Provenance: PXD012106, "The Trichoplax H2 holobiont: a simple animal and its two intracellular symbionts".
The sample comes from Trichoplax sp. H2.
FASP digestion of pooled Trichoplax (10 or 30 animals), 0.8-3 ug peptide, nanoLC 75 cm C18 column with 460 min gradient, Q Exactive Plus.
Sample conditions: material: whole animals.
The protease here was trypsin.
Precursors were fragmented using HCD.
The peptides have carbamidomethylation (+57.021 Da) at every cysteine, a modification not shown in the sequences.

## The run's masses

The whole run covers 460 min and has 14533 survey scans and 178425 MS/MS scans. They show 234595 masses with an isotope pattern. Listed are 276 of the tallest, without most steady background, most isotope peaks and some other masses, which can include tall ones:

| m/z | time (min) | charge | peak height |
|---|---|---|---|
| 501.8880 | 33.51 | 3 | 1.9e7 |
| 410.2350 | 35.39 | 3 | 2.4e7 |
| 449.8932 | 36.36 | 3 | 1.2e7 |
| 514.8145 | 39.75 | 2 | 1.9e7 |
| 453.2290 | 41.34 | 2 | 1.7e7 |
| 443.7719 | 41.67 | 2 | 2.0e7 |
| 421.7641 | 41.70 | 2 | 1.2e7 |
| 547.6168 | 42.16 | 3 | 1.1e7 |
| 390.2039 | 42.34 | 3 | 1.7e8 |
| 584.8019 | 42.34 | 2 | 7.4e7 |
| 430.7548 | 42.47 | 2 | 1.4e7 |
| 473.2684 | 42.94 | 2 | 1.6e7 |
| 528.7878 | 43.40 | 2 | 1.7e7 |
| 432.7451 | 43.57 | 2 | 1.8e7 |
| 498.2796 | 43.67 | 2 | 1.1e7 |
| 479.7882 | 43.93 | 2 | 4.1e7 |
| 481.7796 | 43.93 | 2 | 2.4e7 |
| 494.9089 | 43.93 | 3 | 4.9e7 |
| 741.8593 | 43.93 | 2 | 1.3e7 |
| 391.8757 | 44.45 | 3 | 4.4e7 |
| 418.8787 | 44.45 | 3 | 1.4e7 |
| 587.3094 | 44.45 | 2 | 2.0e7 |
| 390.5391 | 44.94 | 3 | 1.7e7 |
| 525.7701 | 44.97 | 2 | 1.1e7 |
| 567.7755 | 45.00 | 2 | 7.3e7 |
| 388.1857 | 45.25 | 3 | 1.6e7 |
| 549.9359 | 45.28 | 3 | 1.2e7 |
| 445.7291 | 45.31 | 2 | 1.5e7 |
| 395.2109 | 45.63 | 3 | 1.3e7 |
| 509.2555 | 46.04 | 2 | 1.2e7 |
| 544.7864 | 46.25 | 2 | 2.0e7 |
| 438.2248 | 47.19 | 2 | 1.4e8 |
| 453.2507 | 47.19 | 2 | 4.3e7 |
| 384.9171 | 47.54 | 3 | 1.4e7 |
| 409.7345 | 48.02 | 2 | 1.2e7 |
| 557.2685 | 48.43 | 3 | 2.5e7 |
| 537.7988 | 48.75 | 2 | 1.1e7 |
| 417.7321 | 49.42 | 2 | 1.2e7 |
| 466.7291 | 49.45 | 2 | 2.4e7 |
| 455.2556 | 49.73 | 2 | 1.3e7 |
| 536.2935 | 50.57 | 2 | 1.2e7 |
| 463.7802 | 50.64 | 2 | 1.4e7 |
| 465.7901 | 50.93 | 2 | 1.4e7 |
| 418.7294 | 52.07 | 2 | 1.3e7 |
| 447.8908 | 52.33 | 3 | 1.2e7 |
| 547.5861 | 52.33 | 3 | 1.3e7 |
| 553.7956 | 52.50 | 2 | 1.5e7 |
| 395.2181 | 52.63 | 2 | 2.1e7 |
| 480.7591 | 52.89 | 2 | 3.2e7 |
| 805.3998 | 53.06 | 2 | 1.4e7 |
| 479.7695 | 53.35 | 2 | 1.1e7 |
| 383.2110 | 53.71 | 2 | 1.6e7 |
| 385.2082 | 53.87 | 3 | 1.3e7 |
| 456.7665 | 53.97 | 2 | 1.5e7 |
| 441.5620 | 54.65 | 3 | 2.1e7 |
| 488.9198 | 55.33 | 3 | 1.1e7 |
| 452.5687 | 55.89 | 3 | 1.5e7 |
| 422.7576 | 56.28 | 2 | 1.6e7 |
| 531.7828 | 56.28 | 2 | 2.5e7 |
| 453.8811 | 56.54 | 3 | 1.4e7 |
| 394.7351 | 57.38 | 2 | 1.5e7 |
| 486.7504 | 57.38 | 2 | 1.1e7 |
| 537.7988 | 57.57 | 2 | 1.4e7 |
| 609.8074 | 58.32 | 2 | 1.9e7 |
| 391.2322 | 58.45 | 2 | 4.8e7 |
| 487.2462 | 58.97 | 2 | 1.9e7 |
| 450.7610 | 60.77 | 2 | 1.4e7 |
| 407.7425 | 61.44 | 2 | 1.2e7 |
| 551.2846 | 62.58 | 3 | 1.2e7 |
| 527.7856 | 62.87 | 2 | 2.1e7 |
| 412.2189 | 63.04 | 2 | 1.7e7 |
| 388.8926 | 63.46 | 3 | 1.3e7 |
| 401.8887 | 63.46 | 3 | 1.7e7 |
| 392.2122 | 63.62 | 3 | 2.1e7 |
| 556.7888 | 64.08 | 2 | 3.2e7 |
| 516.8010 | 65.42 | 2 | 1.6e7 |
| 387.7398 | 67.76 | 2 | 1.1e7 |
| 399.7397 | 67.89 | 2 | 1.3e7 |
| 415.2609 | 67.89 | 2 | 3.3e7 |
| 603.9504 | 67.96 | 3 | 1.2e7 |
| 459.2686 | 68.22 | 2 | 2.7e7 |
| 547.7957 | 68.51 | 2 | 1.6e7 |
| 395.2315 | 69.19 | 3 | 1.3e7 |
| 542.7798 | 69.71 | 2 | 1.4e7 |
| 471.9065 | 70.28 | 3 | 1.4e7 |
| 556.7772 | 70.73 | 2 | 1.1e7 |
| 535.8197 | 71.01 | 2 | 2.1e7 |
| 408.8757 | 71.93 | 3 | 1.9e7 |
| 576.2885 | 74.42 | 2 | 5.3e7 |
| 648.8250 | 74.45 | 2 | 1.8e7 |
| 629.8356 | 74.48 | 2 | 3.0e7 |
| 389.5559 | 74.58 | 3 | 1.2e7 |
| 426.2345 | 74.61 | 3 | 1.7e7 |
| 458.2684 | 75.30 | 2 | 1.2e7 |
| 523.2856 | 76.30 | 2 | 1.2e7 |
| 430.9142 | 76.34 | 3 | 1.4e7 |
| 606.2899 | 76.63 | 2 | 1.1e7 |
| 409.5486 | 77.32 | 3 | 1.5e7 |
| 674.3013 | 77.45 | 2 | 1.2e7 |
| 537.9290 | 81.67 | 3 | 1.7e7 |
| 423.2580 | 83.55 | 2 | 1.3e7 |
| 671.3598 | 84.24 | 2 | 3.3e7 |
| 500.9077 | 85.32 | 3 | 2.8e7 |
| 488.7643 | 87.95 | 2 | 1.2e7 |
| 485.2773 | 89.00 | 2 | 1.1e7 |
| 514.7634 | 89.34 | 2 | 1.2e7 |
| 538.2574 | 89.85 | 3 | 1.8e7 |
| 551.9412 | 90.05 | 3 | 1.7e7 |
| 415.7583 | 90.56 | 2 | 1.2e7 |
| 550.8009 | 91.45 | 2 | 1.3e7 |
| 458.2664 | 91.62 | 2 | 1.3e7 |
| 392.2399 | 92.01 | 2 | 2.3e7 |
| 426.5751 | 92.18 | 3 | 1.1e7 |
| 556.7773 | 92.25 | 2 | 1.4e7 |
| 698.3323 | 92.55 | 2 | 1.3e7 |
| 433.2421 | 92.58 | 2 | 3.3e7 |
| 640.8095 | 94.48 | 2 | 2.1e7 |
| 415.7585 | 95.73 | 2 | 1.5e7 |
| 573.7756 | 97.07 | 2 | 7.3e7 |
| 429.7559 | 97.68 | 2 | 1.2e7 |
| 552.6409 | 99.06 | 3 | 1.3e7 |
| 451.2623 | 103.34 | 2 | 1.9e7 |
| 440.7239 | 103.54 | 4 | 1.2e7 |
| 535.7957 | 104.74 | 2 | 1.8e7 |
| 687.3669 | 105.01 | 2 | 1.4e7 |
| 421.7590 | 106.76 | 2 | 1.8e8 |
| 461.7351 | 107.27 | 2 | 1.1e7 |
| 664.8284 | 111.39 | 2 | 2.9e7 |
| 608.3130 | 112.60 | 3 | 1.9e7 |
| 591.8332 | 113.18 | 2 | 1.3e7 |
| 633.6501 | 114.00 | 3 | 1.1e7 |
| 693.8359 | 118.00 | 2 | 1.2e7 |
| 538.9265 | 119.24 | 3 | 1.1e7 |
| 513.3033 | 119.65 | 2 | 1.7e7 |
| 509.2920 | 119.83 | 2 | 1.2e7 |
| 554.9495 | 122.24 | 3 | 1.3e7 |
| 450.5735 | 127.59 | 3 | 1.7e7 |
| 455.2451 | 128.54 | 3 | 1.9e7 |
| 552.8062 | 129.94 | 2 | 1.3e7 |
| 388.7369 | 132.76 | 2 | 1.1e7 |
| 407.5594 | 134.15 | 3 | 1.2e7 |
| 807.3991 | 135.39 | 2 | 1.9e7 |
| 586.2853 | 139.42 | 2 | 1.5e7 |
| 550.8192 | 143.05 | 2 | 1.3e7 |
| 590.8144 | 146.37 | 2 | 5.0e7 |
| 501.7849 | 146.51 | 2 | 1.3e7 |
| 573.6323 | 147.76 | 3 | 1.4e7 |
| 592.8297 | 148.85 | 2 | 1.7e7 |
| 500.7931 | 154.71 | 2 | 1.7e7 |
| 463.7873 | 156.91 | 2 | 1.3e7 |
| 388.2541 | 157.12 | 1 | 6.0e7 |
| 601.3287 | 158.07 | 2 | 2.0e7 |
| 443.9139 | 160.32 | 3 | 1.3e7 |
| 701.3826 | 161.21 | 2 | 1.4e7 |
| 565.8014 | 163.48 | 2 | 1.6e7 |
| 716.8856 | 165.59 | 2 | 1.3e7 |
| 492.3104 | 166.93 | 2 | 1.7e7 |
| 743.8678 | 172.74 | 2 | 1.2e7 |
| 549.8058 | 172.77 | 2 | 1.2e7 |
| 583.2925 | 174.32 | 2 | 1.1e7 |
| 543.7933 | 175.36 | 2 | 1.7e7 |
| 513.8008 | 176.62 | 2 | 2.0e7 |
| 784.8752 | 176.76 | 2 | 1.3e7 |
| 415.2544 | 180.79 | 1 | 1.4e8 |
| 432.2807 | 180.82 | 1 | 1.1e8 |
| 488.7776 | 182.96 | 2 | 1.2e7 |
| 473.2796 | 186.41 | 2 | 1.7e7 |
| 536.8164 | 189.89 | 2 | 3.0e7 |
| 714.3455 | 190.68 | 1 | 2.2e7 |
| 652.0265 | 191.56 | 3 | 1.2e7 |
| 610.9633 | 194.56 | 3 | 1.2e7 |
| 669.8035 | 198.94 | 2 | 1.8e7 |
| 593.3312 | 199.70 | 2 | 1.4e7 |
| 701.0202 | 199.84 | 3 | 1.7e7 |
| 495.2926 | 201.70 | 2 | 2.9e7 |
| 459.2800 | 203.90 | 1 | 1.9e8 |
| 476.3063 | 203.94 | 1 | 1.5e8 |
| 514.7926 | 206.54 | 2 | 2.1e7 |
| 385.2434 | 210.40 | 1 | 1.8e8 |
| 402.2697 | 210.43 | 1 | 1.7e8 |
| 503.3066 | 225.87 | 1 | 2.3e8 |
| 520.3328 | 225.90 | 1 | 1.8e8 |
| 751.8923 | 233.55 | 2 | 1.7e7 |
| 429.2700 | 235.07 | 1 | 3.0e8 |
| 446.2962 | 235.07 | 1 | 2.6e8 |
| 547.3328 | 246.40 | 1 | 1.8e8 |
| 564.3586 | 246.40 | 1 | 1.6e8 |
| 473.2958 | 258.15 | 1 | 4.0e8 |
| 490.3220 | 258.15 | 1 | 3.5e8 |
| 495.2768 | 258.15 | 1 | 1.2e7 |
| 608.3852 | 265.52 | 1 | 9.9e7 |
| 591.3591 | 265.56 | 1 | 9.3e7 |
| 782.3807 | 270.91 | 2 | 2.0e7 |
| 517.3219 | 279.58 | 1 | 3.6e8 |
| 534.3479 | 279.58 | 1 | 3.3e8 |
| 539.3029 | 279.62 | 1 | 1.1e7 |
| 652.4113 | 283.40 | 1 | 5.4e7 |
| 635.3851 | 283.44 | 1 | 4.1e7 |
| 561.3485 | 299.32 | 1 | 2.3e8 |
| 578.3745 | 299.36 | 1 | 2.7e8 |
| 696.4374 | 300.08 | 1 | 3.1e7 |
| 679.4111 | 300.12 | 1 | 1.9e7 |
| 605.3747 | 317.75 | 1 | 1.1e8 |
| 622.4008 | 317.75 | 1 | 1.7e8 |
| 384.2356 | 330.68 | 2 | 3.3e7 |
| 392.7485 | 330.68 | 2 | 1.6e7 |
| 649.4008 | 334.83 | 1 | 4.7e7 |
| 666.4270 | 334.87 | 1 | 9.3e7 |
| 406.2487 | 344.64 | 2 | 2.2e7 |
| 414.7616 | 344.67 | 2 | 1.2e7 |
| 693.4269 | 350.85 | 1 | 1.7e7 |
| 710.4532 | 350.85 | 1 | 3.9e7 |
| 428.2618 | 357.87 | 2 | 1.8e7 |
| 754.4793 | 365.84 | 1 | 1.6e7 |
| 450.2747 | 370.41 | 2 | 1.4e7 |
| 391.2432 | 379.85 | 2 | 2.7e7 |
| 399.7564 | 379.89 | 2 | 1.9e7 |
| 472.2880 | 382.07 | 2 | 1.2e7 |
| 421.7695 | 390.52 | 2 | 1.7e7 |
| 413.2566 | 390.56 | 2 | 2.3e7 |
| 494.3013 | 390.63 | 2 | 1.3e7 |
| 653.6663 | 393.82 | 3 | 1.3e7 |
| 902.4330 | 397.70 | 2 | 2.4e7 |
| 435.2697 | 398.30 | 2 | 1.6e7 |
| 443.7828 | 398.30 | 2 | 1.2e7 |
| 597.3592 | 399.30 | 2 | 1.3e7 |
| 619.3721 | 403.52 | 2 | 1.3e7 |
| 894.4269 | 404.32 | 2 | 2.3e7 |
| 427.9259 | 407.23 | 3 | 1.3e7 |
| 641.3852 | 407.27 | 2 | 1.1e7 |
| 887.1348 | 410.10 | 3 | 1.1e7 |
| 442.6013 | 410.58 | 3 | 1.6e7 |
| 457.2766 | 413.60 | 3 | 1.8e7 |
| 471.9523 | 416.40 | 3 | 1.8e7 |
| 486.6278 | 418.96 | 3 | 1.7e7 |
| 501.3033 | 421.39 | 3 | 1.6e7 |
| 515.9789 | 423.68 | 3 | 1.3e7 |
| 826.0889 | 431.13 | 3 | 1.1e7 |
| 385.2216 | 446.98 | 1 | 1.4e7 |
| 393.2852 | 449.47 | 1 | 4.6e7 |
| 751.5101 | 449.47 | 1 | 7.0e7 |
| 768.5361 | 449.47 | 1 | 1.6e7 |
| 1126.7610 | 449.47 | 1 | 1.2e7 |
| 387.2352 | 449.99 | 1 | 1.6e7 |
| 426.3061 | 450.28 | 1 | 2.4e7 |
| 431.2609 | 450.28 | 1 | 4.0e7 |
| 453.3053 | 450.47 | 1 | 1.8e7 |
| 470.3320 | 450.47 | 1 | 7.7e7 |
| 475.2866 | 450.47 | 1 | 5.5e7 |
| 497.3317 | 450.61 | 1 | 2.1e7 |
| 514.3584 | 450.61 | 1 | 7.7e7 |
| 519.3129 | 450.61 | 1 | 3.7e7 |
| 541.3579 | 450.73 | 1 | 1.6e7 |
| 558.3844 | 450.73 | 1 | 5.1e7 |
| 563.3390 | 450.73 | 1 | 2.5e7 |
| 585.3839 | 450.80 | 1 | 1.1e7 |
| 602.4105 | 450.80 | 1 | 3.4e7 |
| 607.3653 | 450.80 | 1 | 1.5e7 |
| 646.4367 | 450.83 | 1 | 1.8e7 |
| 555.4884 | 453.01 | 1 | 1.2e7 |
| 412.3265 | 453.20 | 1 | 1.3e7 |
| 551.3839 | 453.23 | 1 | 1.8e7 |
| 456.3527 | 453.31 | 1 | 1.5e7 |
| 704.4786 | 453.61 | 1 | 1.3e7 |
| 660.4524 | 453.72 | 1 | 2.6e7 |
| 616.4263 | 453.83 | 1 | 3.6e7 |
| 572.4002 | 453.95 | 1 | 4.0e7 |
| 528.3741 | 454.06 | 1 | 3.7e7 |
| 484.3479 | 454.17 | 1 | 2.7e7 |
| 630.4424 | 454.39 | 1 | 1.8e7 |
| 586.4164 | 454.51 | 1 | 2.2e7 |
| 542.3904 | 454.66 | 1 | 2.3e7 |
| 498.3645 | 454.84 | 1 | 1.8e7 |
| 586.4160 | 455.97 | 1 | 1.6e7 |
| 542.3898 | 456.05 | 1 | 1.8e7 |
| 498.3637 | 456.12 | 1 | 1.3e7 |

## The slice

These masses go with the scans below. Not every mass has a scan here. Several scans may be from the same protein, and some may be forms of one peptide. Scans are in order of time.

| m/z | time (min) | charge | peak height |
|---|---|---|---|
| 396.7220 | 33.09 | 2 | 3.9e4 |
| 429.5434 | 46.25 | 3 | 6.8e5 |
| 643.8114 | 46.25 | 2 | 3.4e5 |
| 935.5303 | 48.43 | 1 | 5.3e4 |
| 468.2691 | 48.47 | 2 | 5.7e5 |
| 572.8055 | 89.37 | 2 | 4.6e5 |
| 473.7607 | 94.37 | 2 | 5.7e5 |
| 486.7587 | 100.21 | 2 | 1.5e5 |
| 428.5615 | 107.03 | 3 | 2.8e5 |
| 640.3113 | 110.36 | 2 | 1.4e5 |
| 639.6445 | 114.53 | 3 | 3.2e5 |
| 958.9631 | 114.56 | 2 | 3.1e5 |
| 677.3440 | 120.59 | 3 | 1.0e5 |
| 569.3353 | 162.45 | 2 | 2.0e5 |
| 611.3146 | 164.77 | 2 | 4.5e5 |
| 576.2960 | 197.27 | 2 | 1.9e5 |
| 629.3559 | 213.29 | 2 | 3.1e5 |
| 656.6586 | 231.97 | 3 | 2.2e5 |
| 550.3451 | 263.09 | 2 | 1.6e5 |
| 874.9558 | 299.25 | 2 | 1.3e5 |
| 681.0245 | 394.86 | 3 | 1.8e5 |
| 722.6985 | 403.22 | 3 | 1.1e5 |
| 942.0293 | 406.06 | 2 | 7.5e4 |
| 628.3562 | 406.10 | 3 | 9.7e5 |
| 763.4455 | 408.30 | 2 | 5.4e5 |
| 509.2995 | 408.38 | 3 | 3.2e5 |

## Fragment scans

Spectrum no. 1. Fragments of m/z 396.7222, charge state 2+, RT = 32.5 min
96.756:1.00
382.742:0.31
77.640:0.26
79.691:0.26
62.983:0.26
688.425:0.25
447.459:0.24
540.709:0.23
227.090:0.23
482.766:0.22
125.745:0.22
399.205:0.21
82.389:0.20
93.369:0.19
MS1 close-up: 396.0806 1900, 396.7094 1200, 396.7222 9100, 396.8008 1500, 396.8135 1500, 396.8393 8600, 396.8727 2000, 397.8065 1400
Matched peaks: 399.205 = y3 +HDK
Proposed peptides:
1) KPAPHDK, low
From: Uncharacterized protein (TRIADDRAFT_61641, B3SBJ8, Trichoplax adhaerens), if the peptide is right

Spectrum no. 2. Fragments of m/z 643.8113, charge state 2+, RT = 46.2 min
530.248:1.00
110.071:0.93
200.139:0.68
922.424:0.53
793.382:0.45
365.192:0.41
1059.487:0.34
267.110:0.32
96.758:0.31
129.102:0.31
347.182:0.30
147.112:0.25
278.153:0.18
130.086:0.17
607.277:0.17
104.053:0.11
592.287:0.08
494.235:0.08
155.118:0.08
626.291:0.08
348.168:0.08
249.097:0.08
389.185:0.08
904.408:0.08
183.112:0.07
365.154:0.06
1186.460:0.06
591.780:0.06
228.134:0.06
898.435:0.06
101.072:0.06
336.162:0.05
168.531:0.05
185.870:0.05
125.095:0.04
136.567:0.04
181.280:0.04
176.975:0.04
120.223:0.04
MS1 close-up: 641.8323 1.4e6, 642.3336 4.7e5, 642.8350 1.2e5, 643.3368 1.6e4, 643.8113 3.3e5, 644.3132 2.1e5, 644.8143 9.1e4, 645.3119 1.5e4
Matched peaks: 147.112 = y1 +K, 278.153 = y2 +M, 793.382 = y7, 922.424 = y8 +E, 1059.487 = y9 +H, 530.248 = y9 2+, 228.134 = b2 +NI, 365.192 = b3 +H, 494.235 = b4 +E, 129.102 = y1-H2O, 130.086 = y1-NH3, 389.185 = y3-NH3, 347.182 = b3-H2O, 348.168 = b3-NH3, 200.139 = a2, 249.097 = HE-H2O internal, 267.110 = HE internal, 101.072 = immonium Q, 104.053 = immonium M, 110.071 = immonium H
Proposed peptides:
1) NIHESVSNQMK, high
From: Protein kinase domain-containing protein (TRIADDRAFT_49758, B3RID6, Trichoplax adhaerens)

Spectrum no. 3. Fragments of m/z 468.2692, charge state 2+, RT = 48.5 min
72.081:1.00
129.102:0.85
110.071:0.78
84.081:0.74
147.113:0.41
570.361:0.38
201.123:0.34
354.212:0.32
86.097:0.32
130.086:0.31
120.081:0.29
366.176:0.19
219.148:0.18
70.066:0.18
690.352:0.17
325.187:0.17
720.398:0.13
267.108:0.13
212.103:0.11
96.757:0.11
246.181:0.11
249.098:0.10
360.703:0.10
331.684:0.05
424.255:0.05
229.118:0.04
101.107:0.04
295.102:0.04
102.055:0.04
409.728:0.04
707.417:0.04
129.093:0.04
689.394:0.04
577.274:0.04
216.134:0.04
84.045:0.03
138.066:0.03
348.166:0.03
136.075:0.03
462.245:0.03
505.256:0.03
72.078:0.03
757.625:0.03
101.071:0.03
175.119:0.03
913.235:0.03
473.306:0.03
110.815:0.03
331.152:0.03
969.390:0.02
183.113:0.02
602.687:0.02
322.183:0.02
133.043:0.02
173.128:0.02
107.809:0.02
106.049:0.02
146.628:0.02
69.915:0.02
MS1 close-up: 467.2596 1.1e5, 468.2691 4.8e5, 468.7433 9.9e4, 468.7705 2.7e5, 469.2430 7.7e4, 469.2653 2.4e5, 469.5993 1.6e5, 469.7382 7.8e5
Matched peaks: 147.113 = y1 +K, 246.181 = y2 +V, 473.306 = y4 +NI, 570.361 = y5 +P, 707.417 = y6 +H, 354.212 = y6 2+, 229.118 = b2 +VE, 366.176 = b3 +H, 577.274 = b5 +PN, 690.352 = b6 +I, 129.102 = y1-H2O, 130.086 = y1-NH3, 409.728 = y7-H2O 2+, 348.166 = b3-H2O, 201.123 = a2, 212.103 = PN internal, 249.098 = EH-H2O internal, 267.108 = EH internal, 325.187 = PNI internal, 424.255 = PNIV internal, 462.245 = HPNI internal, 70.066 = immonium P, 72.081 = immonium V, 84.045 = immonium E-H2O, 84.081 = immonium K-NH3, 86.097 = immonium L/I, 101.107 = immonium K, 102.055 = immonium E, 110.071 = immonium H
Proposed peptides:
1) VEHPNIVK, high
From: Protein kinase domain-containing protein (TRIADDRAFT_49758, B3RID6, Trichoplax adhaerens)

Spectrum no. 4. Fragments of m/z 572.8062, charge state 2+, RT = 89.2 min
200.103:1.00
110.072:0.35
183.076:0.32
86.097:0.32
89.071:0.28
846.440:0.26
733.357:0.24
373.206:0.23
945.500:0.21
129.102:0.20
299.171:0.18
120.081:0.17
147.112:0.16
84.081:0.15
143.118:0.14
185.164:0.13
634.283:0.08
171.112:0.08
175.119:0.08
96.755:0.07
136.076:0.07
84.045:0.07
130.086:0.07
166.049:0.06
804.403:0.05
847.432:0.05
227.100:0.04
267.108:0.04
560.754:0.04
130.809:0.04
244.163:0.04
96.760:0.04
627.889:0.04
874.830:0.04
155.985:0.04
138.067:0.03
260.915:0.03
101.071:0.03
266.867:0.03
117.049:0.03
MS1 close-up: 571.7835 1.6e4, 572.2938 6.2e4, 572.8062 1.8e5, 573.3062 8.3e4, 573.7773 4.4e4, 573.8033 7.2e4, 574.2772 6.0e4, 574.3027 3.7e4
Matched peaks: 147.112 = y1 +K, 373.206 = y3 +PE, 634.283 = y5 +CT, 733.357 = y6 +V, 846.440 = y7 +I, 945.500 = y8 +V, 200.103 = b2 +AQ, 299.171 = b3 +V, 129.102 = y1-H2O, 130.086 = y1-NH3, 183.076 = b2-NH3, 227.100 = PE internal, 84.045 = immonium E-H2O, 84.081 = immonium K-NH3, 86.097 = immonium L/I, 101.071 = immonium Q
Proposed peptides:
1) AQVIVCTPEK, high
From: U5 small nuclear ribonucleoprotein 200 kDa helicase (TRIADDRAFT_51100, B3SBW2, Trichoplax adhaerens)

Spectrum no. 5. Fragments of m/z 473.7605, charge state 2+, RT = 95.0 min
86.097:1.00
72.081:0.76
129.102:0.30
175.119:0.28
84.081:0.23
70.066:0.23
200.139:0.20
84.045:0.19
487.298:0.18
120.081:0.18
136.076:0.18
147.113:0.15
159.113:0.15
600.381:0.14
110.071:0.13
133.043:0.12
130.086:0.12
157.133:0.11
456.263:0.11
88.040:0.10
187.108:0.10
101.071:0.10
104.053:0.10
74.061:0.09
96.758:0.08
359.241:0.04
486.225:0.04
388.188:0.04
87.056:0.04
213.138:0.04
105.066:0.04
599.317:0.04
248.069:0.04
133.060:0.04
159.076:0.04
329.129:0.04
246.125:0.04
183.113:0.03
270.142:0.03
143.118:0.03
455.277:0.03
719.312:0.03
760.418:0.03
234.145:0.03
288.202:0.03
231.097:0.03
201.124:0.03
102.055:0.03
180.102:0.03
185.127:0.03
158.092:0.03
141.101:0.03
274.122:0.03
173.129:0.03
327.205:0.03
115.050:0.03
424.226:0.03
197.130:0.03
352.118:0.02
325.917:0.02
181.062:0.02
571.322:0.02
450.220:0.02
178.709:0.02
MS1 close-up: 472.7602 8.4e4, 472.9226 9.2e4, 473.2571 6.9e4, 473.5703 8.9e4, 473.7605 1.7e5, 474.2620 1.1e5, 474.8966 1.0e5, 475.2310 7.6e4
Matched peaks: 175.119 = y1 +R, 288.202 = y2 +L, 359.241 = y3 +A, 487.298 = y4 +Q, 600.381 = y5 +L, 760.418 = y6 +C, 424.226 = y7 2+ +S, 187.108 = b2 +VS, 158.092 = y1-NH3, 329.129 = b3-H2O, 159.113 = a2, 157.133 = AL-CO internal, 185.127 = AL internal, 246.125 = CL-CO internal, 248.069 = SC internal, 274.122 = CL internal, 72.081 = immonium V, 84.045 = immonium Q-NH3, 86.097 = immonium L/I, 101.071 = immonium Q, 133.043 = immonium C(cam)
Proposed peptides:
1) VSCLQALR, high
From: Protein kinase domain-containing protein (TRIADDRAFT_49758, B3RID6, Trichoplax adhaerens)

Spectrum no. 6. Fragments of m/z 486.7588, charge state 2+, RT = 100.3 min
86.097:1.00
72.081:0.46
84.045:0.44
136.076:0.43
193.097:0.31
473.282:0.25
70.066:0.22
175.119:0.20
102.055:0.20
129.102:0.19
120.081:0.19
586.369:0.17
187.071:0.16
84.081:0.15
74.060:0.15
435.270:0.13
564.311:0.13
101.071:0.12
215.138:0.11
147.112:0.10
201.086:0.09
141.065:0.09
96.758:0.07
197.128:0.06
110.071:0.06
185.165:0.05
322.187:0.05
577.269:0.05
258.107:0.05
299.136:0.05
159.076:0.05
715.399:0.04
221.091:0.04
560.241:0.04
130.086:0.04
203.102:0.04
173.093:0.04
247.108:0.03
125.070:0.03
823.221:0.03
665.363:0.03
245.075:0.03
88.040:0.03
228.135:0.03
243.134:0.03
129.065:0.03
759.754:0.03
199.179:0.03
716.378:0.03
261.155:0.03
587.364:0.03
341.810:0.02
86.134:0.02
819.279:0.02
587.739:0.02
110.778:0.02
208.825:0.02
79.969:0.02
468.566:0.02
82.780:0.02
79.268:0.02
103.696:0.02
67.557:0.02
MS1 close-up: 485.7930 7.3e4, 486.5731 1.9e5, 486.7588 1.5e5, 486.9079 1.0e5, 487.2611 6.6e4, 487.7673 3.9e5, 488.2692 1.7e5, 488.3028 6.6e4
Matched peaks: 175.119 = y1 +R, 473.282 = y4 +ANL, 586.369 = y5 +L, 187.071 = b2 +AD, 258.107 = b3 +A, 159.076 = a2, 84.045 = immonium E-H2O, 86.097 = immonium L/I, 88.040 = immonium D, 102.055 = immonium E
Proposed peptides:
1) ADAELANLR, high
From: Coiled-coil domain-containing protein 62 (TRIADDRAFT_52689, B3RJV3, Trichoplax adhaerens)

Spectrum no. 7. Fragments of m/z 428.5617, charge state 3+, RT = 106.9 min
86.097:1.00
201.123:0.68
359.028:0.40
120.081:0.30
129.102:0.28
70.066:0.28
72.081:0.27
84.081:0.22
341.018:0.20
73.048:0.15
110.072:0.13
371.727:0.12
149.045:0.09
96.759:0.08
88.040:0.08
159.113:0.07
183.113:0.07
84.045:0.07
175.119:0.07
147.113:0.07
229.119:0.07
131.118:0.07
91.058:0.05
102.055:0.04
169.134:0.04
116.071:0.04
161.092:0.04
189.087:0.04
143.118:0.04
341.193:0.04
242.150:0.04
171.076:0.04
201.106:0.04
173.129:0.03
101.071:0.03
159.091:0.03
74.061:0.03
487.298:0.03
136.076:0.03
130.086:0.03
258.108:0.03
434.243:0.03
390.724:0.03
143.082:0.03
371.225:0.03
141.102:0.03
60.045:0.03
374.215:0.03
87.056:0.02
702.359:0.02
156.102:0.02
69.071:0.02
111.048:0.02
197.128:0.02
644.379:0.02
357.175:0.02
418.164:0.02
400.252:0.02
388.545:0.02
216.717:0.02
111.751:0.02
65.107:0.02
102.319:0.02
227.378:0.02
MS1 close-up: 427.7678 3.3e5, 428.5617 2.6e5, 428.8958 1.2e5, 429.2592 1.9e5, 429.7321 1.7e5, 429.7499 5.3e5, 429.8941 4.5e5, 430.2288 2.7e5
Matched peaks: 175.119 = y1 +R, 374.215 = y3 +QA, 487.298 = y4 +L, 341.193 = y6 2+ +GH, 390.724 = y7 2+ +V, 434.243 = y8 2+ +S, 229.119 = b2 +DL, 88.040 = a1, 201.123 = a2, 161.092 = ST-CO internal, 171.076 = ST-H2O internal, 189.087 = ST internal, 242.150 = LQ internal, 60.045 = immonium S, 72.081 = immonium V, 74.061 = immonium T, 84.045 = immonium Q-NH3, 86.097 = immonium L/I, 101.071 = immonium Q, 110.072 = immonium H
Proposed peptides:
1) DLSTSVGHLQAR, high
From: Coiled-coil domain-containing protein 62 (TRIADDRAFT_52689, B3RJV3, Trichoplax adhaerens)

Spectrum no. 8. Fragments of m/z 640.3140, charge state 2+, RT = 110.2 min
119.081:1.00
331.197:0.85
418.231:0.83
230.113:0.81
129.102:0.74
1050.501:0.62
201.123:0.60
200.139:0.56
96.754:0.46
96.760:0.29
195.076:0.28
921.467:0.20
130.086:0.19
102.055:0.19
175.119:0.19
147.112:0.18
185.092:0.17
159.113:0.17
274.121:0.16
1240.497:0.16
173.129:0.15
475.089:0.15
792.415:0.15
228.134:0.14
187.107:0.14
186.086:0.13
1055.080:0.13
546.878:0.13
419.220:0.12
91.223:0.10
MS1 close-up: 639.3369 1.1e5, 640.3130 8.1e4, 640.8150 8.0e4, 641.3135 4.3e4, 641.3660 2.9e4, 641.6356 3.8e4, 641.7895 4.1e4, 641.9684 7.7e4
Matched peaks: 147.112 = y1 +K, 331.197 = y3 +PS, 418.231 = y4 +S, 792.415 = y7 +FNI, 921.467 = y8 +E, 1050.501 = y9 +E, 230.113 = b2 +TQ, 129.102 = y1-H2O, 130.086 = y1-NH3, 102.055 = immonium E
Proposed peptides:
1) TQEEFNISPSK, high
From: Coiled-coil domain-containing protein 62 (TRIADDRAFT_52689, B3RJV3, Trichoplax adhaerens)

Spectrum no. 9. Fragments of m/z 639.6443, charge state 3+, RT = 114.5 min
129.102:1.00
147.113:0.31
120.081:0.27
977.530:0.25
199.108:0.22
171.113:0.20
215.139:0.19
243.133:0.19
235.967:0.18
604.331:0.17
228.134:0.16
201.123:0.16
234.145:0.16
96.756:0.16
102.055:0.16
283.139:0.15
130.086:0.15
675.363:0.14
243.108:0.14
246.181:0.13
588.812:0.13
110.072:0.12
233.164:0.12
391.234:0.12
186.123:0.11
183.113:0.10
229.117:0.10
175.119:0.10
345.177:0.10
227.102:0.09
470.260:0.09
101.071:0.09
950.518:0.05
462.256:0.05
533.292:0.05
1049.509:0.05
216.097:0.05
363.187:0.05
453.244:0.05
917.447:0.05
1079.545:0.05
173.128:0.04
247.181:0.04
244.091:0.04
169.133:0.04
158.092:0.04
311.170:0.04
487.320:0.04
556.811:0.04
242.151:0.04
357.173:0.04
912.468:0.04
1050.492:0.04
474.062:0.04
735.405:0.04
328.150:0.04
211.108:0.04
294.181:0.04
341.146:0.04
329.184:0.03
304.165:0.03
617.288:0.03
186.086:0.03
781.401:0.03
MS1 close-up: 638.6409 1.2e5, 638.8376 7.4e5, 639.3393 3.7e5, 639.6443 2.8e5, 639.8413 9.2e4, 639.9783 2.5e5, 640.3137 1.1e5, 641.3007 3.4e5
Matched peaks: 147.113 = y1 +K, 234.145 = y2 +S, 363.187 = y3 +E, 462.256 = y4 +V, 533.292 = y5 +A, 604.331 = y6 +A, 675.363 = y7 +A, 243.133 = b2 +IE, 470.260 = b5 +AGV, 129.102 = y1-H2O, 130.086 = y1-NH3, 345.177 = y3-H2O, 329.184 = y7-H2O 2+, 215.139 = a2, 228.134 = AGV internal, 242.151 = AAV internal, 101.071 = immonium Q, 102.055 = immonium E
Proposed peptides:
1) IEAGVTNEDANQAAAVESK, high
From: U5 small nuclear ribonucleoprotein 200 kDa helicase (TRIADDRAFT_51100, B3SBW2, Trichoplax adhaerens)

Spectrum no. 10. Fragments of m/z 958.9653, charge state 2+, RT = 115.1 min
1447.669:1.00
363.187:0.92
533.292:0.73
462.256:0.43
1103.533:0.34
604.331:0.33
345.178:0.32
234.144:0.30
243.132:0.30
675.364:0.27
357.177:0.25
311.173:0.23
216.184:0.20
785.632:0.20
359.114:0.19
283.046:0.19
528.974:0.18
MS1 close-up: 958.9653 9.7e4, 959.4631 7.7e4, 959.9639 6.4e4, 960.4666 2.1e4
The same neutral mass as scan 9, at another charge. The peaks in common include scan 9's b2, y2, y3, y4, y5, y6 and y7.
Matched peaks: 234.144 = y2 +SK, 363.187 = y3 +E, 462.256 = y4 +V, 533.292 = y5 +A, 604.331 = y6 +A, 675.364 = y7 +A, 1103.533 = y11, 1447.669 = y14 +TNE, 243.132 = b2 +IE, 345.178 = y3-H2O, 357.177 = EAGV internal
Proposed peptides:
1) IEAGVTNEDANQAAAVESK, high
From: U5 small nuclear ribonucleoprotein 200 kDa helicase (TRIADDRAFT_51100, B3SBW2, Trichoplax adhaerens)

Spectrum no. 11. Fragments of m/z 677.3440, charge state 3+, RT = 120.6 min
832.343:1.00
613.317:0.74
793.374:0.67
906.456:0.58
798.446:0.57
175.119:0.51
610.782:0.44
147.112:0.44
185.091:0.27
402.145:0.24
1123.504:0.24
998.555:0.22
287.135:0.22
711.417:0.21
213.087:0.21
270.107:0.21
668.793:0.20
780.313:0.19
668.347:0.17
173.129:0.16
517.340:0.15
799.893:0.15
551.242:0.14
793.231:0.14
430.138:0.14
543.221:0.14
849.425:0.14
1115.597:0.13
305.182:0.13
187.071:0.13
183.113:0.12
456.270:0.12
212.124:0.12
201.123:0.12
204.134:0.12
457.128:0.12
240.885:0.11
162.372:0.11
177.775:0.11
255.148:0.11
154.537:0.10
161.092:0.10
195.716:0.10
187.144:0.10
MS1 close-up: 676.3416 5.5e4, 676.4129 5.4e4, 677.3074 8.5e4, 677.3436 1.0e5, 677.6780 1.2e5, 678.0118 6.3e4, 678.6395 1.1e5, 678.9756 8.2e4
Matched peaks: 147.112 = y1 +K, 305.182 = y3 +GT, 517.340 = y5 +LV, 711.417 = y7 +GH, 798.446 = y8 +S, 456.270 = y9 2+ +L, 998.555 = y10 +S, 832.343 = b8, 551.242 = b11-H2O 2+
Proposed peptides:
1) GRDESTGEVTSLSGHLVGTK, fairly high
From: U5 small nuclear ribonucleoprotein 200 kDa helicase (TRIADDRAFT_51100, B3SBW2, Trichoplax adhaerens)

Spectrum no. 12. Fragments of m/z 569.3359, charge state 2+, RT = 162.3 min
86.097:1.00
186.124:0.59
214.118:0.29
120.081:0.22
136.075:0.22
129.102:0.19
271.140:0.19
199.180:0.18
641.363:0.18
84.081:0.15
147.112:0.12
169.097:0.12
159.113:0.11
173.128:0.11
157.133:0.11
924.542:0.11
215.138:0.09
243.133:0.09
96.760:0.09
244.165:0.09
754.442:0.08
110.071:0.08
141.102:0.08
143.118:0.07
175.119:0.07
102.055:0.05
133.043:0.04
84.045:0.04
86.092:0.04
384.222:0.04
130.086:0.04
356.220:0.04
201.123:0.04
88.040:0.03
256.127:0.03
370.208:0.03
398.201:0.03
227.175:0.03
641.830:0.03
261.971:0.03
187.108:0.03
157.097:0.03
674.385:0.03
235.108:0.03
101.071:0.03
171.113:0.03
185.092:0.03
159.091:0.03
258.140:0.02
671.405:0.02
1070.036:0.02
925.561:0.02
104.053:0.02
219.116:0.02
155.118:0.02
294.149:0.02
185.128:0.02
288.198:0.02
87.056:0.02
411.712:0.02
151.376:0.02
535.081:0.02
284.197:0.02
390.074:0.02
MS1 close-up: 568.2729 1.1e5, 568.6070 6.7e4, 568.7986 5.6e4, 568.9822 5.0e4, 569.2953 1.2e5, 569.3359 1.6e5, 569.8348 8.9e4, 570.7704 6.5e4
Matched peaks: 147.112 = y1 +K, 244.165 = y2 +P, 641.363 = y6, 754.442 = y7 +I, 924.542 = y9 +GI, 214.118 = b2 +NV, 271.140 = b3 +G, 384.222 = b4 +I, 129.102 = y1-H2O, 130.086 = y1-NH3, 87.056 = a1, 186.124 = a2, 143.118 = GI-CO internal, 157.097 = VG internal, 171.113 = GI internal, 185.092 = PS internal, 199.180 = II-CO internal, 227.175 = II internal, 284.197 = GII internal, 398.201 = PSNV internal, 84.081 = immonium K-NH3, 86.097 = immonium L/I
Proposed peptides:
1) NVGIIPSNVPK, high
From: Coiled-coil domain-containing protein 62 (TRIADDRAFT_52689, B3RJV3, Trichoplax adhaerens)

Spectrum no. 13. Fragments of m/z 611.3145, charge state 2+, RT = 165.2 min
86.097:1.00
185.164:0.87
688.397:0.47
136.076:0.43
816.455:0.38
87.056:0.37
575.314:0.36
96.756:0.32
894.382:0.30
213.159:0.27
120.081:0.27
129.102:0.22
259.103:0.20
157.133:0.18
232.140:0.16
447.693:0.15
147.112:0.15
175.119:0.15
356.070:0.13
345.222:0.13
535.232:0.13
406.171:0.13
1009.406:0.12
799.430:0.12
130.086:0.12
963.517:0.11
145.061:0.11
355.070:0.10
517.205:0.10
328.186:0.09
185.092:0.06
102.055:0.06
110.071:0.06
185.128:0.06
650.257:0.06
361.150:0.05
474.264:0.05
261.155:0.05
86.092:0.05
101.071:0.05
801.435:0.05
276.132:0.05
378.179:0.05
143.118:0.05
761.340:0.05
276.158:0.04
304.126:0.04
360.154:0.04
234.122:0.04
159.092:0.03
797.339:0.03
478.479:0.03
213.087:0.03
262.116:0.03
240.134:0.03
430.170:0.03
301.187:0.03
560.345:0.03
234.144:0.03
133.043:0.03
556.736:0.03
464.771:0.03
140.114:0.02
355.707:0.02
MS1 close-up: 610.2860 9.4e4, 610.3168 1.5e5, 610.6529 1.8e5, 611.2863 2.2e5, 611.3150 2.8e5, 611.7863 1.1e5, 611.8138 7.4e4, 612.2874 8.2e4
Matched peaks: 175.119 = y1 +R, 232.140 = y2 +G, 345.222 = y3 +L, 474.264 = y4 +E, 575.314 = y5 +T, 688.397 = y6 +I, 816.455 = y7 +Q, 963.517 = y8 +F, 145.061 = b2 +SG, 259.103 = b3 +N, 406.171 = b4 +F, 799.430 = y7-NH3, 517.205 = b5-NH3, 378.179 = a4, 234.122 = NF-CO internal, 262.116 = NF internal, 276.132 = FQ internal, 86.097 = immonium L/I, 87.056 = immonium N, 101.071 = immonium Q, 102.055 = immonium E, 120.081 = immonium F
Proposed peptides:
1) SGNFQITELGR, high
From: U5 small nuclear ribonucleoprotein 200 kDa helicase (TRIADDRAFT_51100, B3SBW2, Trichoplax adhaerens)
Looks chimeric with: LVDPFDSGDEK, 2+, precursor 611.29. Ions: 147.112 = y1, 213.159 = b2, 328.186 = b3, 535.232 = y5, 650.257 = y6, 894.382 = y8, 1009.406 = y9

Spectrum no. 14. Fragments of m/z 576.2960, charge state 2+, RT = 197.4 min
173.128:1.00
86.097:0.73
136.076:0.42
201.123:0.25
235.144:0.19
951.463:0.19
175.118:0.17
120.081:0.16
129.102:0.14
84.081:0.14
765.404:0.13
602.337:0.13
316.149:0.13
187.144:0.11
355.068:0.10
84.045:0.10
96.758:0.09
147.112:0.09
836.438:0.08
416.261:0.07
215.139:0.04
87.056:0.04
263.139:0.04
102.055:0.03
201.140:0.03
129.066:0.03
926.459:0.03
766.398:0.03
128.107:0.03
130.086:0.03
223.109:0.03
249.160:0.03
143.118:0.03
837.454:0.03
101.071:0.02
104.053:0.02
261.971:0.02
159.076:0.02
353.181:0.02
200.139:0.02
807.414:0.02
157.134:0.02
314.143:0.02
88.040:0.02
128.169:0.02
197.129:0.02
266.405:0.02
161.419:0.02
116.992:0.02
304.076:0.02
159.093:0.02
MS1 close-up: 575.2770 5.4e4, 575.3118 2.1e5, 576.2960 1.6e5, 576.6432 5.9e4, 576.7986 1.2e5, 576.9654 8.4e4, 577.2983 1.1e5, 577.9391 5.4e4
Matched peaks: 175.118 = y1 +R, 416.261 = y3 +LQ, 602.337 = y4 +W, 765.404 = y5 +Y, 836.438 = y6 +A, 951.463 = y7 +D, 201.123 = b2 +SI, 316.149 = b3 +D, 173.128 = a2, 84.045 = immonium Q-NH3, 86.097 = immonium L/I, 88.040 = immonium D, 101.071 = immonium Q, 136.076 = immonium Y, 159.093 = immonium W
Proposed peptides:
1) SIDAYWLQR, high
From: U5 small nuclear ribonucleoprotein 200 kDa helicase (TRIADDRAFT_51100, B3SBW2, Trichoplax adhaerens)

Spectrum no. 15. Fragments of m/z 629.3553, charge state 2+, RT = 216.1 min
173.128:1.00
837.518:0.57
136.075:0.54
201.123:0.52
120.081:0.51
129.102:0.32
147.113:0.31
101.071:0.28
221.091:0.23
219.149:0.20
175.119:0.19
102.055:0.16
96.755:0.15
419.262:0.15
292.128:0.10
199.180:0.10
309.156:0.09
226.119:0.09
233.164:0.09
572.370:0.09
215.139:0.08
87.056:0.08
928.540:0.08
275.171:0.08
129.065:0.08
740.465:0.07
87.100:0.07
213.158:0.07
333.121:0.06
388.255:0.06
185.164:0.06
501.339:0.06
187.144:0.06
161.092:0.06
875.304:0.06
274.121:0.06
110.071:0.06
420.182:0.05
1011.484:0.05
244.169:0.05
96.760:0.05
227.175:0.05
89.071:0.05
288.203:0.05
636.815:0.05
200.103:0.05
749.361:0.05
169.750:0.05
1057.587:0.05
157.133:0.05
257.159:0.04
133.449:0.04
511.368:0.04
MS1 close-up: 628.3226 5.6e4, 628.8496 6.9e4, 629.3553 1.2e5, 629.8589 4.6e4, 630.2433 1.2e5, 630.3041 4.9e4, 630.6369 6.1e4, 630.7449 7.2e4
Matched peaks: 147.113 = y1 +K, 275.171 = y2 +Q, 388.255 = y3 +L, 501.339 = y4 +I, 572.370 = y5 +A, 928.540 = y8 +NEI, 1057.587 = y9 +E, 201.123 = b2 +SL, 129.102 = y1-H2O, 257.159 = y2-H2O, 173.128 = a2, 87.056 = immonium N, 101.071 = immonium Q, 102.055 = immonium E
Proposed peptides:
1) SLENEIAILQK, high
From: Protein kinase domain-containing protein (TRIADDRAFT_49758, B3RID6, Trichoplax adhaerens)

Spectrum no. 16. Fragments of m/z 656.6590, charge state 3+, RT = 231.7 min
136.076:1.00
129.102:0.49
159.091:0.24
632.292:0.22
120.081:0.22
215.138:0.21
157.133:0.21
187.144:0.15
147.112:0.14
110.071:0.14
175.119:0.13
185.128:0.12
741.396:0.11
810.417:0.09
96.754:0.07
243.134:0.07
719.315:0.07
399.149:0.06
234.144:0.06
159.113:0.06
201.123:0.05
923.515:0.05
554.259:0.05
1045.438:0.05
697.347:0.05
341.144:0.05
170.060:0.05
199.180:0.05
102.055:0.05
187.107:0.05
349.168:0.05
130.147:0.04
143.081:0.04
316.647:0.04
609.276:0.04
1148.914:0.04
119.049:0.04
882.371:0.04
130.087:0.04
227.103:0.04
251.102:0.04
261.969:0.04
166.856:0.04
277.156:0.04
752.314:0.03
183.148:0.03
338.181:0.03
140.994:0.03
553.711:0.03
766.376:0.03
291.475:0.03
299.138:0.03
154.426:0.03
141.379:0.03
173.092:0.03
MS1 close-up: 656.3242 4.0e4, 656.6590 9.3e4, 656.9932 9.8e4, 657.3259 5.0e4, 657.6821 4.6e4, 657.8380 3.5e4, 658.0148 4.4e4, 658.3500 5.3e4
Matched peaks: 147.112 = y1 +K, 234.144 = y2 +S, 349.168 = y3 +D, 632.292 = y6 +PAD, 316.647 = y6 2+, 719.315 = y7 +S, 882.371 = y8 +Y, 1045.438 = y9 +Y, 697.347 = b6, 810.417 = b7 +L, 923.515 = b8 +L, 129.102 = y1-H2O, 130.087 = y1-NH3, 201.123 = a2, 341.144 = PEN internal, 399.149 = PADD internal, 102.055 = immonium E, 136.076 = immonium Y
Proposed peptides:
1) DLKPENLLYYSPADDSK, high
From: Protein kinase domain-containing protein (TRIADDRAFT_49758, B3RID6, Trichoplax adhaerens)

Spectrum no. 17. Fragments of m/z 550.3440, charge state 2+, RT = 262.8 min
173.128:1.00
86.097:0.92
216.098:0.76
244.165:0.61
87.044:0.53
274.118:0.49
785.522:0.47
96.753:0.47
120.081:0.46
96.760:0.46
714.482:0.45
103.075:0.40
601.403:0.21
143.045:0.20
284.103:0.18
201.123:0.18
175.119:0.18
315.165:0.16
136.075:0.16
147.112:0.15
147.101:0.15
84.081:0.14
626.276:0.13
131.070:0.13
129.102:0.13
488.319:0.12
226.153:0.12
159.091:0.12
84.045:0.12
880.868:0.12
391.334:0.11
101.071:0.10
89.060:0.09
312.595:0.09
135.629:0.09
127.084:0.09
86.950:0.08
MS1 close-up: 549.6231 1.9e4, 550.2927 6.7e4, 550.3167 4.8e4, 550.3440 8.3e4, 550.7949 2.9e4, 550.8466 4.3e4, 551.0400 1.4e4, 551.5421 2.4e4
Matched peaks: 175.119 = y1 +R, 488.319 = y4 +SIL, 601.403 = y5 +L, 714.482 = y6 +L, 785.522 = y7 +A, 216.098 = b2 +TN, 315.165 = b3 +V, 86.097 = immonium L/I
Proposed peptides:
1) TNVALLSILR, high
From: U5 small nuclear ribonucleoprotein 200 kDa helicase (TRIADDRAFT_51100, B3SBW2, Trichoplax adhaerens)

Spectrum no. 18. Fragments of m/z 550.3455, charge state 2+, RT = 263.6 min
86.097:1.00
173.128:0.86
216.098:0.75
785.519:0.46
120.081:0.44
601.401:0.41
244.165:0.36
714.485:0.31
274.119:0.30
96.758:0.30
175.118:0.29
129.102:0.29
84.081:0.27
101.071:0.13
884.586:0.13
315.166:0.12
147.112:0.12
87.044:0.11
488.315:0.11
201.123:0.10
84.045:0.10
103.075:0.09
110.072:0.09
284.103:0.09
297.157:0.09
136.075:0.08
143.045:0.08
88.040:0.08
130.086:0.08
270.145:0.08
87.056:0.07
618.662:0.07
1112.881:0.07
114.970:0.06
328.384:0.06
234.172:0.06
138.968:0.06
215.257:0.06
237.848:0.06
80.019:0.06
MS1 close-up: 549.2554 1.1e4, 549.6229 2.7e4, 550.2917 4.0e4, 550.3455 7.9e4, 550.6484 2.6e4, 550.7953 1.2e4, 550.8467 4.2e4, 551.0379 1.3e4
Same precursor as scan 17. The peaks in common include that scan's b2, b3, y1, y4, y5, y6 and y7.
Matched peaks: 175.118 = y1 +R, 488.315 = y4 +SIL, 601.401 = y5 +L, 714.485 = y6 +L, 785.519 = y7 +A, 884.586 = y8 +V, 216.098 = b2 +TN, 315.166 = b3 +V, 297.157 = b3-H2O, 173.128 = LS-CO internal, 201.123 = LS internal, 86.097 = immonium L/I, 87.056 = immonium N
Proposed peptides:
1) TNVALLSILR, high
From: U5 small nuclear ribonucleoprotein 200 kDa helicase (TRIADDRAFT_51100, B3SBW2, Trichoplax adhaerens)

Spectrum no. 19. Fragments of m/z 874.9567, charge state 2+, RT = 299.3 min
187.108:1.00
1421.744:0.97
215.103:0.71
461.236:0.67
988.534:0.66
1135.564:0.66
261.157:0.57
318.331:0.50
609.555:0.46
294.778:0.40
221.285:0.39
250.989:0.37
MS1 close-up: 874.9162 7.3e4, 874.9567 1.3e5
Matched peaks: 261.157 = y2 +NK, 461.236 = y4 +AE, 988.534 = y9, 1421.744 = y14, 215.103 = b2 +DV, 187.108 = a2
Proposed peptides:
1) DVLGTGAFSEVVLAENK, fairly high
From: Protein kinase domain-containing protein (TRIADDRAFT_49758, B3RID6, Trichoplax adhaerens)

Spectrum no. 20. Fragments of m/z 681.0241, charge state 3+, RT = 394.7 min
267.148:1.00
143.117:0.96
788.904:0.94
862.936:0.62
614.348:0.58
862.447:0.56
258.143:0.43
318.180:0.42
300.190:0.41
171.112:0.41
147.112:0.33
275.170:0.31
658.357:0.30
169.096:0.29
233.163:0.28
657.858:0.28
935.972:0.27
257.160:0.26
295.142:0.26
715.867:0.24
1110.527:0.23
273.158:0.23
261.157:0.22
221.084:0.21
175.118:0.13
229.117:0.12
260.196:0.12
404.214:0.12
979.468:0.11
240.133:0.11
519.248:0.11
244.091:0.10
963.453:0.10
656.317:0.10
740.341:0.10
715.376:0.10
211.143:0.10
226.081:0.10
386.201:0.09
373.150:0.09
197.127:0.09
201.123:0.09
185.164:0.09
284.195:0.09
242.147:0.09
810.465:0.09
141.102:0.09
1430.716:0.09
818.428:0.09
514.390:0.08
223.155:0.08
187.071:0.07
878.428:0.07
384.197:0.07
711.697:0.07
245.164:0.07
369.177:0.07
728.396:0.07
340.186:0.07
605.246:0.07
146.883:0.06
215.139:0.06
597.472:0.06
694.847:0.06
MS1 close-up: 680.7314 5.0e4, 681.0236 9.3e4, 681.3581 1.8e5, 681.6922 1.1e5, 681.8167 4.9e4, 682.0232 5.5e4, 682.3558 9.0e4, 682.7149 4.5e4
Matched peaks: 147.112 = y1 +K, 275.170 = y2 +Q, 404.214 = y3 +E, 614.348 = y5 +PL, 810.465 = y7 +PV, 657.858 = y11 2+, 715.376 = y12 2+ +D, 788.904 = y13 2+ +F, 862.447 = y14 2+ +F, 935.972 = y15 2+ +F, 171.112 = b2 +GL, 318.180 = b3 +F, 257.160 = y2-H2O, 258.143 = y2-NH3, 386.201 = y3-H2O, 143.117 = a2, 197.127 = PV internal, 211.143 = PL internal, 233.163 = LF-CO internal, 261.157 = LF internal, 267.148 = FF-CO internal, 295.142 = FF internal, 340.186 = PLE internal, 658.357 = y11 2+ isotope
Proposed peptides:
1) GLFFFDNSFRPVPLEQK, high
From: U5 small nuclear ribonucleoprotein 200 kDa helicase (TRIADDRAFT_51100, B3SBW2, Trichoplax adhaerens)

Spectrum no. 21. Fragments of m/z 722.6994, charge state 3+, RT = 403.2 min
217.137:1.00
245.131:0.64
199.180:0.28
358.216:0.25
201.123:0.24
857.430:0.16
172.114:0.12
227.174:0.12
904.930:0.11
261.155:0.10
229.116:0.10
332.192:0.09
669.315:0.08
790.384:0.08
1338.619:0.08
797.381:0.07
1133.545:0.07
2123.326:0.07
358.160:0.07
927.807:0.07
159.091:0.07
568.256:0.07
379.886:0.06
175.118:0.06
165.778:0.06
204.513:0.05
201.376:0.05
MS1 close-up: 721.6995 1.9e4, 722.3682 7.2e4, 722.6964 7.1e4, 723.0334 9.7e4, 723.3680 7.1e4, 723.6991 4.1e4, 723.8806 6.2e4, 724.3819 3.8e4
Matched peaks: 261.155 = y2 +NK, 332.192 = y3 +A, 857.430 = y8, 1133.545 = y10 +FE, 669.315 = y12 2+ +GF, 245.131 = b2 +ML, 358.216 = b3 +L, 217.137 = a2, 199.180 = LL-CO internal, 201.123 = DI-CO internal, 227.174 = LL internal, 229.116 = DI internal, 358.160 = LED internal
Proposed peptides:
1) MLLLEDIGFFEGSHLMANK isolated at M+1, fairly high
From: U5 small nuclear ribonucleoprotein 200 kDa helicase (TRIADDRAFT_51100, B3SBW2, Trichoplax adhaerens)

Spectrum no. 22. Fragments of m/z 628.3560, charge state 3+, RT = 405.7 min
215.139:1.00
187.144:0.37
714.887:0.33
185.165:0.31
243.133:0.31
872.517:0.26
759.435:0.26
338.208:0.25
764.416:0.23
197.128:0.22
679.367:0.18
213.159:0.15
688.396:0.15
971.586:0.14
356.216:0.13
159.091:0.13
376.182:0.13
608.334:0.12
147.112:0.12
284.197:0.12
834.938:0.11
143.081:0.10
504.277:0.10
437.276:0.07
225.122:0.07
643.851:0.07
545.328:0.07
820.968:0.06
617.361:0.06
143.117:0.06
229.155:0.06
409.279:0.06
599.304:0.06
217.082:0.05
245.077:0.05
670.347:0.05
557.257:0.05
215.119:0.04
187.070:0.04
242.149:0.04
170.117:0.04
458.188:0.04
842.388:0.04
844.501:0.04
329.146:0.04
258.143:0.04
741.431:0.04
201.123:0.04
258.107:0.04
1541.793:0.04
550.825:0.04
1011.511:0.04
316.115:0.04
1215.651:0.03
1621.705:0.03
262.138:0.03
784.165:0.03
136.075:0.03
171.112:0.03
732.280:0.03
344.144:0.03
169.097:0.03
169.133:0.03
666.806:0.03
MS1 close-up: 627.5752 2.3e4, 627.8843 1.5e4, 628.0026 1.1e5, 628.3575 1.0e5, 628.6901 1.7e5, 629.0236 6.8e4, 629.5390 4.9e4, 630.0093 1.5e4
Matched peaks: 147.112 = y1 +K, 262.138 = y2 +D, 376.182 = y3 +N, 504.277 = y4 +K, 617.361 = y5 +L, 688.396 = y6 +A, 759.435 = y7 +A, 872.517 = y8 +L, 971.586 = y9 +V, 550.825 = y10 2+ +E, 1215.651 = y11 +D, 608.334 = y11 2+, 643.851 = y12 2+ +A, 679.367 = y13 2+ +A, 714.887 = y14 2+ +A, 764.416 = y15 2+ +V, 820.968 = y16 2+ +L, 243.133 = b2 +EI, 356.216 = b3 +L, 741.431 = y7-H2O, 225.122 = b2-H2O, 338.208 = b3-H2O, 437.276 = b4-H2O, 215.139 = a2, 143.081 = AA internal, 143.117 = VA-CO internal, 171.112 = VA internal, 185.165 = LV-CO internal, 187.070 = AD internal, 213.159 = LV internal, 217.082 = DE-CO internal, 242.149 = VAA internal, 245.077 = DE internal, 258.107 = AAD internal, 284.197 = LVA internal, 316.115 = ADE internal, 329.146 = AAAD internal, 344.144 = DEV internal
Proposed peptides:
1) EILVAAADEVLAALKNDK, high
From: U5 small nuclear ribonucleoprotein 200 kDa helicase (TRIADDRAFT_51100, B3SBW2, Trichoplax adhaerens)

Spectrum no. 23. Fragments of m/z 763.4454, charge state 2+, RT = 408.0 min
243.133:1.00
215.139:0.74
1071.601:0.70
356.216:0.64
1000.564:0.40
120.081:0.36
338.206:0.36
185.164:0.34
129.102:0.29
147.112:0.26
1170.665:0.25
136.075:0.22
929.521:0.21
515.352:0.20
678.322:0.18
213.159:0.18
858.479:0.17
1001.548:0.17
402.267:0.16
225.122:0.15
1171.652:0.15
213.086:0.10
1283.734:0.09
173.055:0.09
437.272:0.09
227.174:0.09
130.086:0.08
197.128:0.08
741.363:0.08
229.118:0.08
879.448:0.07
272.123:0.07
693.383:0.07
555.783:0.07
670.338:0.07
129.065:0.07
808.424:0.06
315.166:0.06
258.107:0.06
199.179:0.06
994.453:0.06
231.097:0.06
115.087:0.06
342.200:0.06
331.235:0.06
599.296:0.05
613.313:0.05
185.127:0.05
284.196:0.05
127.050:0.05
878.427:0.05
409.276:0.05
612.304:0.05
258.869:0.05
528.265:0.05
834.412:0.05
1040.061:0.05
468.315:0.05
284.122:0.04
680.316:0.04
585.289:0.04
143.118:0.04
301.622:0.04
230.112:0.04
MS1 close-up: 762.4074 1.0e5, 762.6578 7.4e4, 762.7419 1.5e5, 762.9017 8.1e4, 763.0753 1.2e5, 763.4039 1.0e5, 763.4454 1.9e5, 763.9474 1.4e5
Relative to scan 22, the neutral mass is about 357.17 Da lighter. Shared peaks include that scan's b2, b3 and y1. Shifted by that mass: scan 22's y6 to 331.235 (y3 here), y7 to 402.267 (y4 here), y8 to 515.352 (y5 here), y11 to 858.479 (y8 here).
Matched peaks: 147.112 = y1 +K, 331.235 = y3 +AL, 402.267 = y4 +A, 515.352 = y5 +L, 858.479 = y8 +DEV, 929.521 = y9 +A, 1000.564 = y10 +A, 1071.601 = y11 +A, 1170.665 = y12 +V, 1283.734 = y13 +L, 243.133 = b2 +EI, 356.216 = b3 +L, 129.102 = y1-H2O, 130.086 = y1-NH3, 225.122 = b2-H2O, 338.206 = b3-H2O, 437.272 = b4-H2O, 215.139 = a2, 185.127 = LA internal, 185.164 = LV-CO internal, 199.179 = IL-CO internal, 213.159 = LV internal, 227.174 = IL internal, 229.118 = EV internal, 258.107 = AAD internal, 284.196 = LVA internal, 342.200 = EVL internal
Proposed peptides:
1) EILVAAADEVLAALK, high
From: U5 small nuclear ribonucleoprotein 200 kDa helicase (TRIADDRAFT_51100, B3SBW2, Trichoplax adhaerens)

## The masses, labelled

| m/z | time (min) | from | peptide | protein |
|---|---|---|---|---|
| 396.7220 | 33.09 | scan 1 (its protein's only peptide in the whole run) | KPAPHDK (uncertain) | Uncharacterized protein (B3SBJ8), if the peptide is right (rests on one peptide) |
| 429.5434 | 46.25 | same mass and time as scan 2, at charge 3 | NIHESVSNQMK | Protein kinase domain-containing protein (B3RID6) |
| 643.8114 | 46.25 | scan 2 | NIHESVSNQMK | Protein kinase domain-containing protein (B3RID6) |
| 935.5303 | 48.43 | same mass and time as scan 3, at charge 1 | VEHPNIVK | Protein kinase domain-containing protein (B3RID6) |
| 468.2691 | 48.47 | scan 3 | VEHPNIVK | Protein kinase domain-containing protein (B3RID6) |
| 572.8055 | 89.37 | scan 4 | AQVIVCTPEK | U5 small nuclear ribonucleoprotein 200 kDa helicase (B3SBW2) |
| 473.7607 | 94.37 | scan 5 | VSCLQALR | Protein kinase domain-containing protein (B3RID6) |
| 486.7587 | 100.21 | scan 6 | ADAELANLR | Coiled-coil domain-containing protein 62 (B3RJV3) |
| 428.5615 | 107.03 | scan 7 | DLSTSVGHLQAR | Coiled-coil domain-containing protein 62 (B3RJV3) |
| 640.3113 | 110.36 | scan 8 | TQEEFNISPSK | Coiled-coil domain-containing protein 62 (B3RJV3) |
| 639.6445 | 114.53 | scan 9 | IEAGVTNEDANQAAAVESK | U5 small nuclear ribonucleoprotein 200 kDa helicase (B3SBW2) |
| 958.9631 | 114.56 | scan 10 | IEAGVTNEDANQAAAVESK | U5 small nuclear ribonucleoprotein 200 kDa helicase (B3SBW2) |
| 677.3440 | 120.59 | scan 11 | GRDESTGEVTSLSGHLVGTK | U5 small nuclear ribonucleoprotein 200 kDa helicase (B3SBW2) |
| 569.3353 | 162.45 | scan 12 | NVGIIPSNVPK | Coiled-coil domain-containing protein 62 (B3RJV3) |
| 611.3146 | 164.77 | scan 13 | SGNFQITELGR | U5 small nuclear ribonucleoprotein 200 kDa helicase (B3SBW2) |
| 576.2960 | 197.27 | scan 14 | SIDAYWLQR | U5 small nuclear ribonucleoprotein 200 kDa helicase (B3SBW2) |
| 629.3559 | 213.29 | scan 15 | SLENEIAILQK | Protein kinase domain-containing protein (B3RID6) |
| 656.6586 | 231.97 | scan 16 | DLKPENLLYYSPADDSK | Protein kinase domain-containing protein (B3RID6) |
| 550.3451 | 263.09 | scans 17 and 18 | TNVALLSILR | U5 small nuclear ribonucleoprotein 200 kDa helicase (B3SBW2) |
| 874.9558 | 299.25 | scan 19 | DVLGTGAFSEVVLAENK | Protein kinase domain-containing protein (B3RID6) |
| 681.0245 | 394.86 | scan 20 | GLFFFDNSFRPVPLEQK | U5 small nuclear ribonucleoprotein 200 kDa helicase (B3SBW2) |
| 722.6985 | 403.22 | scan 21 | MLLLEDIGFFEGSHLMANK isolated at M+1 | U5 small nuclear ribonucleoprotein 200 kDa helicase (B3SBW2) |
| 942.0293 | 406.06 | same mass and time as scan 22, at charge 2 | EILVAAADEVLAALKNDK | U5 small nuclear ribonucleoprotein 200 kDa helicase (B3SBW2) |
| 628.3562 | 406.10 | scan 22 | EILVAAADEVLAALKNDK | U5 small nuclear ribonucleoprotein 200 kDa helicase (B3SBW2) |
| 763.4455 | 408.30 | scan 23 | EILVAAADEVLAALK | U5 small nuclear ribonucleoprotein 200 kDa helicase (B3SBW2) |
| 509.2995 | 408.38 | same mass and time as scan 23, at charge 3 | EILVAAADEVLAALK | U5 small nuclear ribonucleoprotein 200 kDa helicase (B3SBW2) |

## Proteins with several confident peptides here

- Scans 2, 3, 5, 15, 16 and 19: 6 peptides of Protein kinase domain-containing protein (TRIADDRAFT_49758, B3RID6, Trichoplax adhaerens). These scans cover residues 21-37, 59-77, 138-154, 261-268 and 281-291 of its 340 residues.
- Scans 4, 9, 10, 11, 13, 14, 17, 18, 20, 21, 22 and 23: 10 peptides of U5 small nuclear ribonucleoprotein 200 kDa helicase (TRIADDRAFT_51100, B3SBW2, Trichoplax adhaerens). These scans cover residues 32-51, 130-147, 262-270, 387-405, 407-425, 509-518, 582-591, 671-687 and 975-985 of its 2140 residues.
- Scans 6, 7, 8 and 12: 4 peptides of Coiled-coil domain-containing protein 62 (TRIADDRAFT_52689, B3RJV3, Trichoplax adhaerens). These scans cover residues 75-85, 142-152, 253-264 and 387-395 of its 533 residues.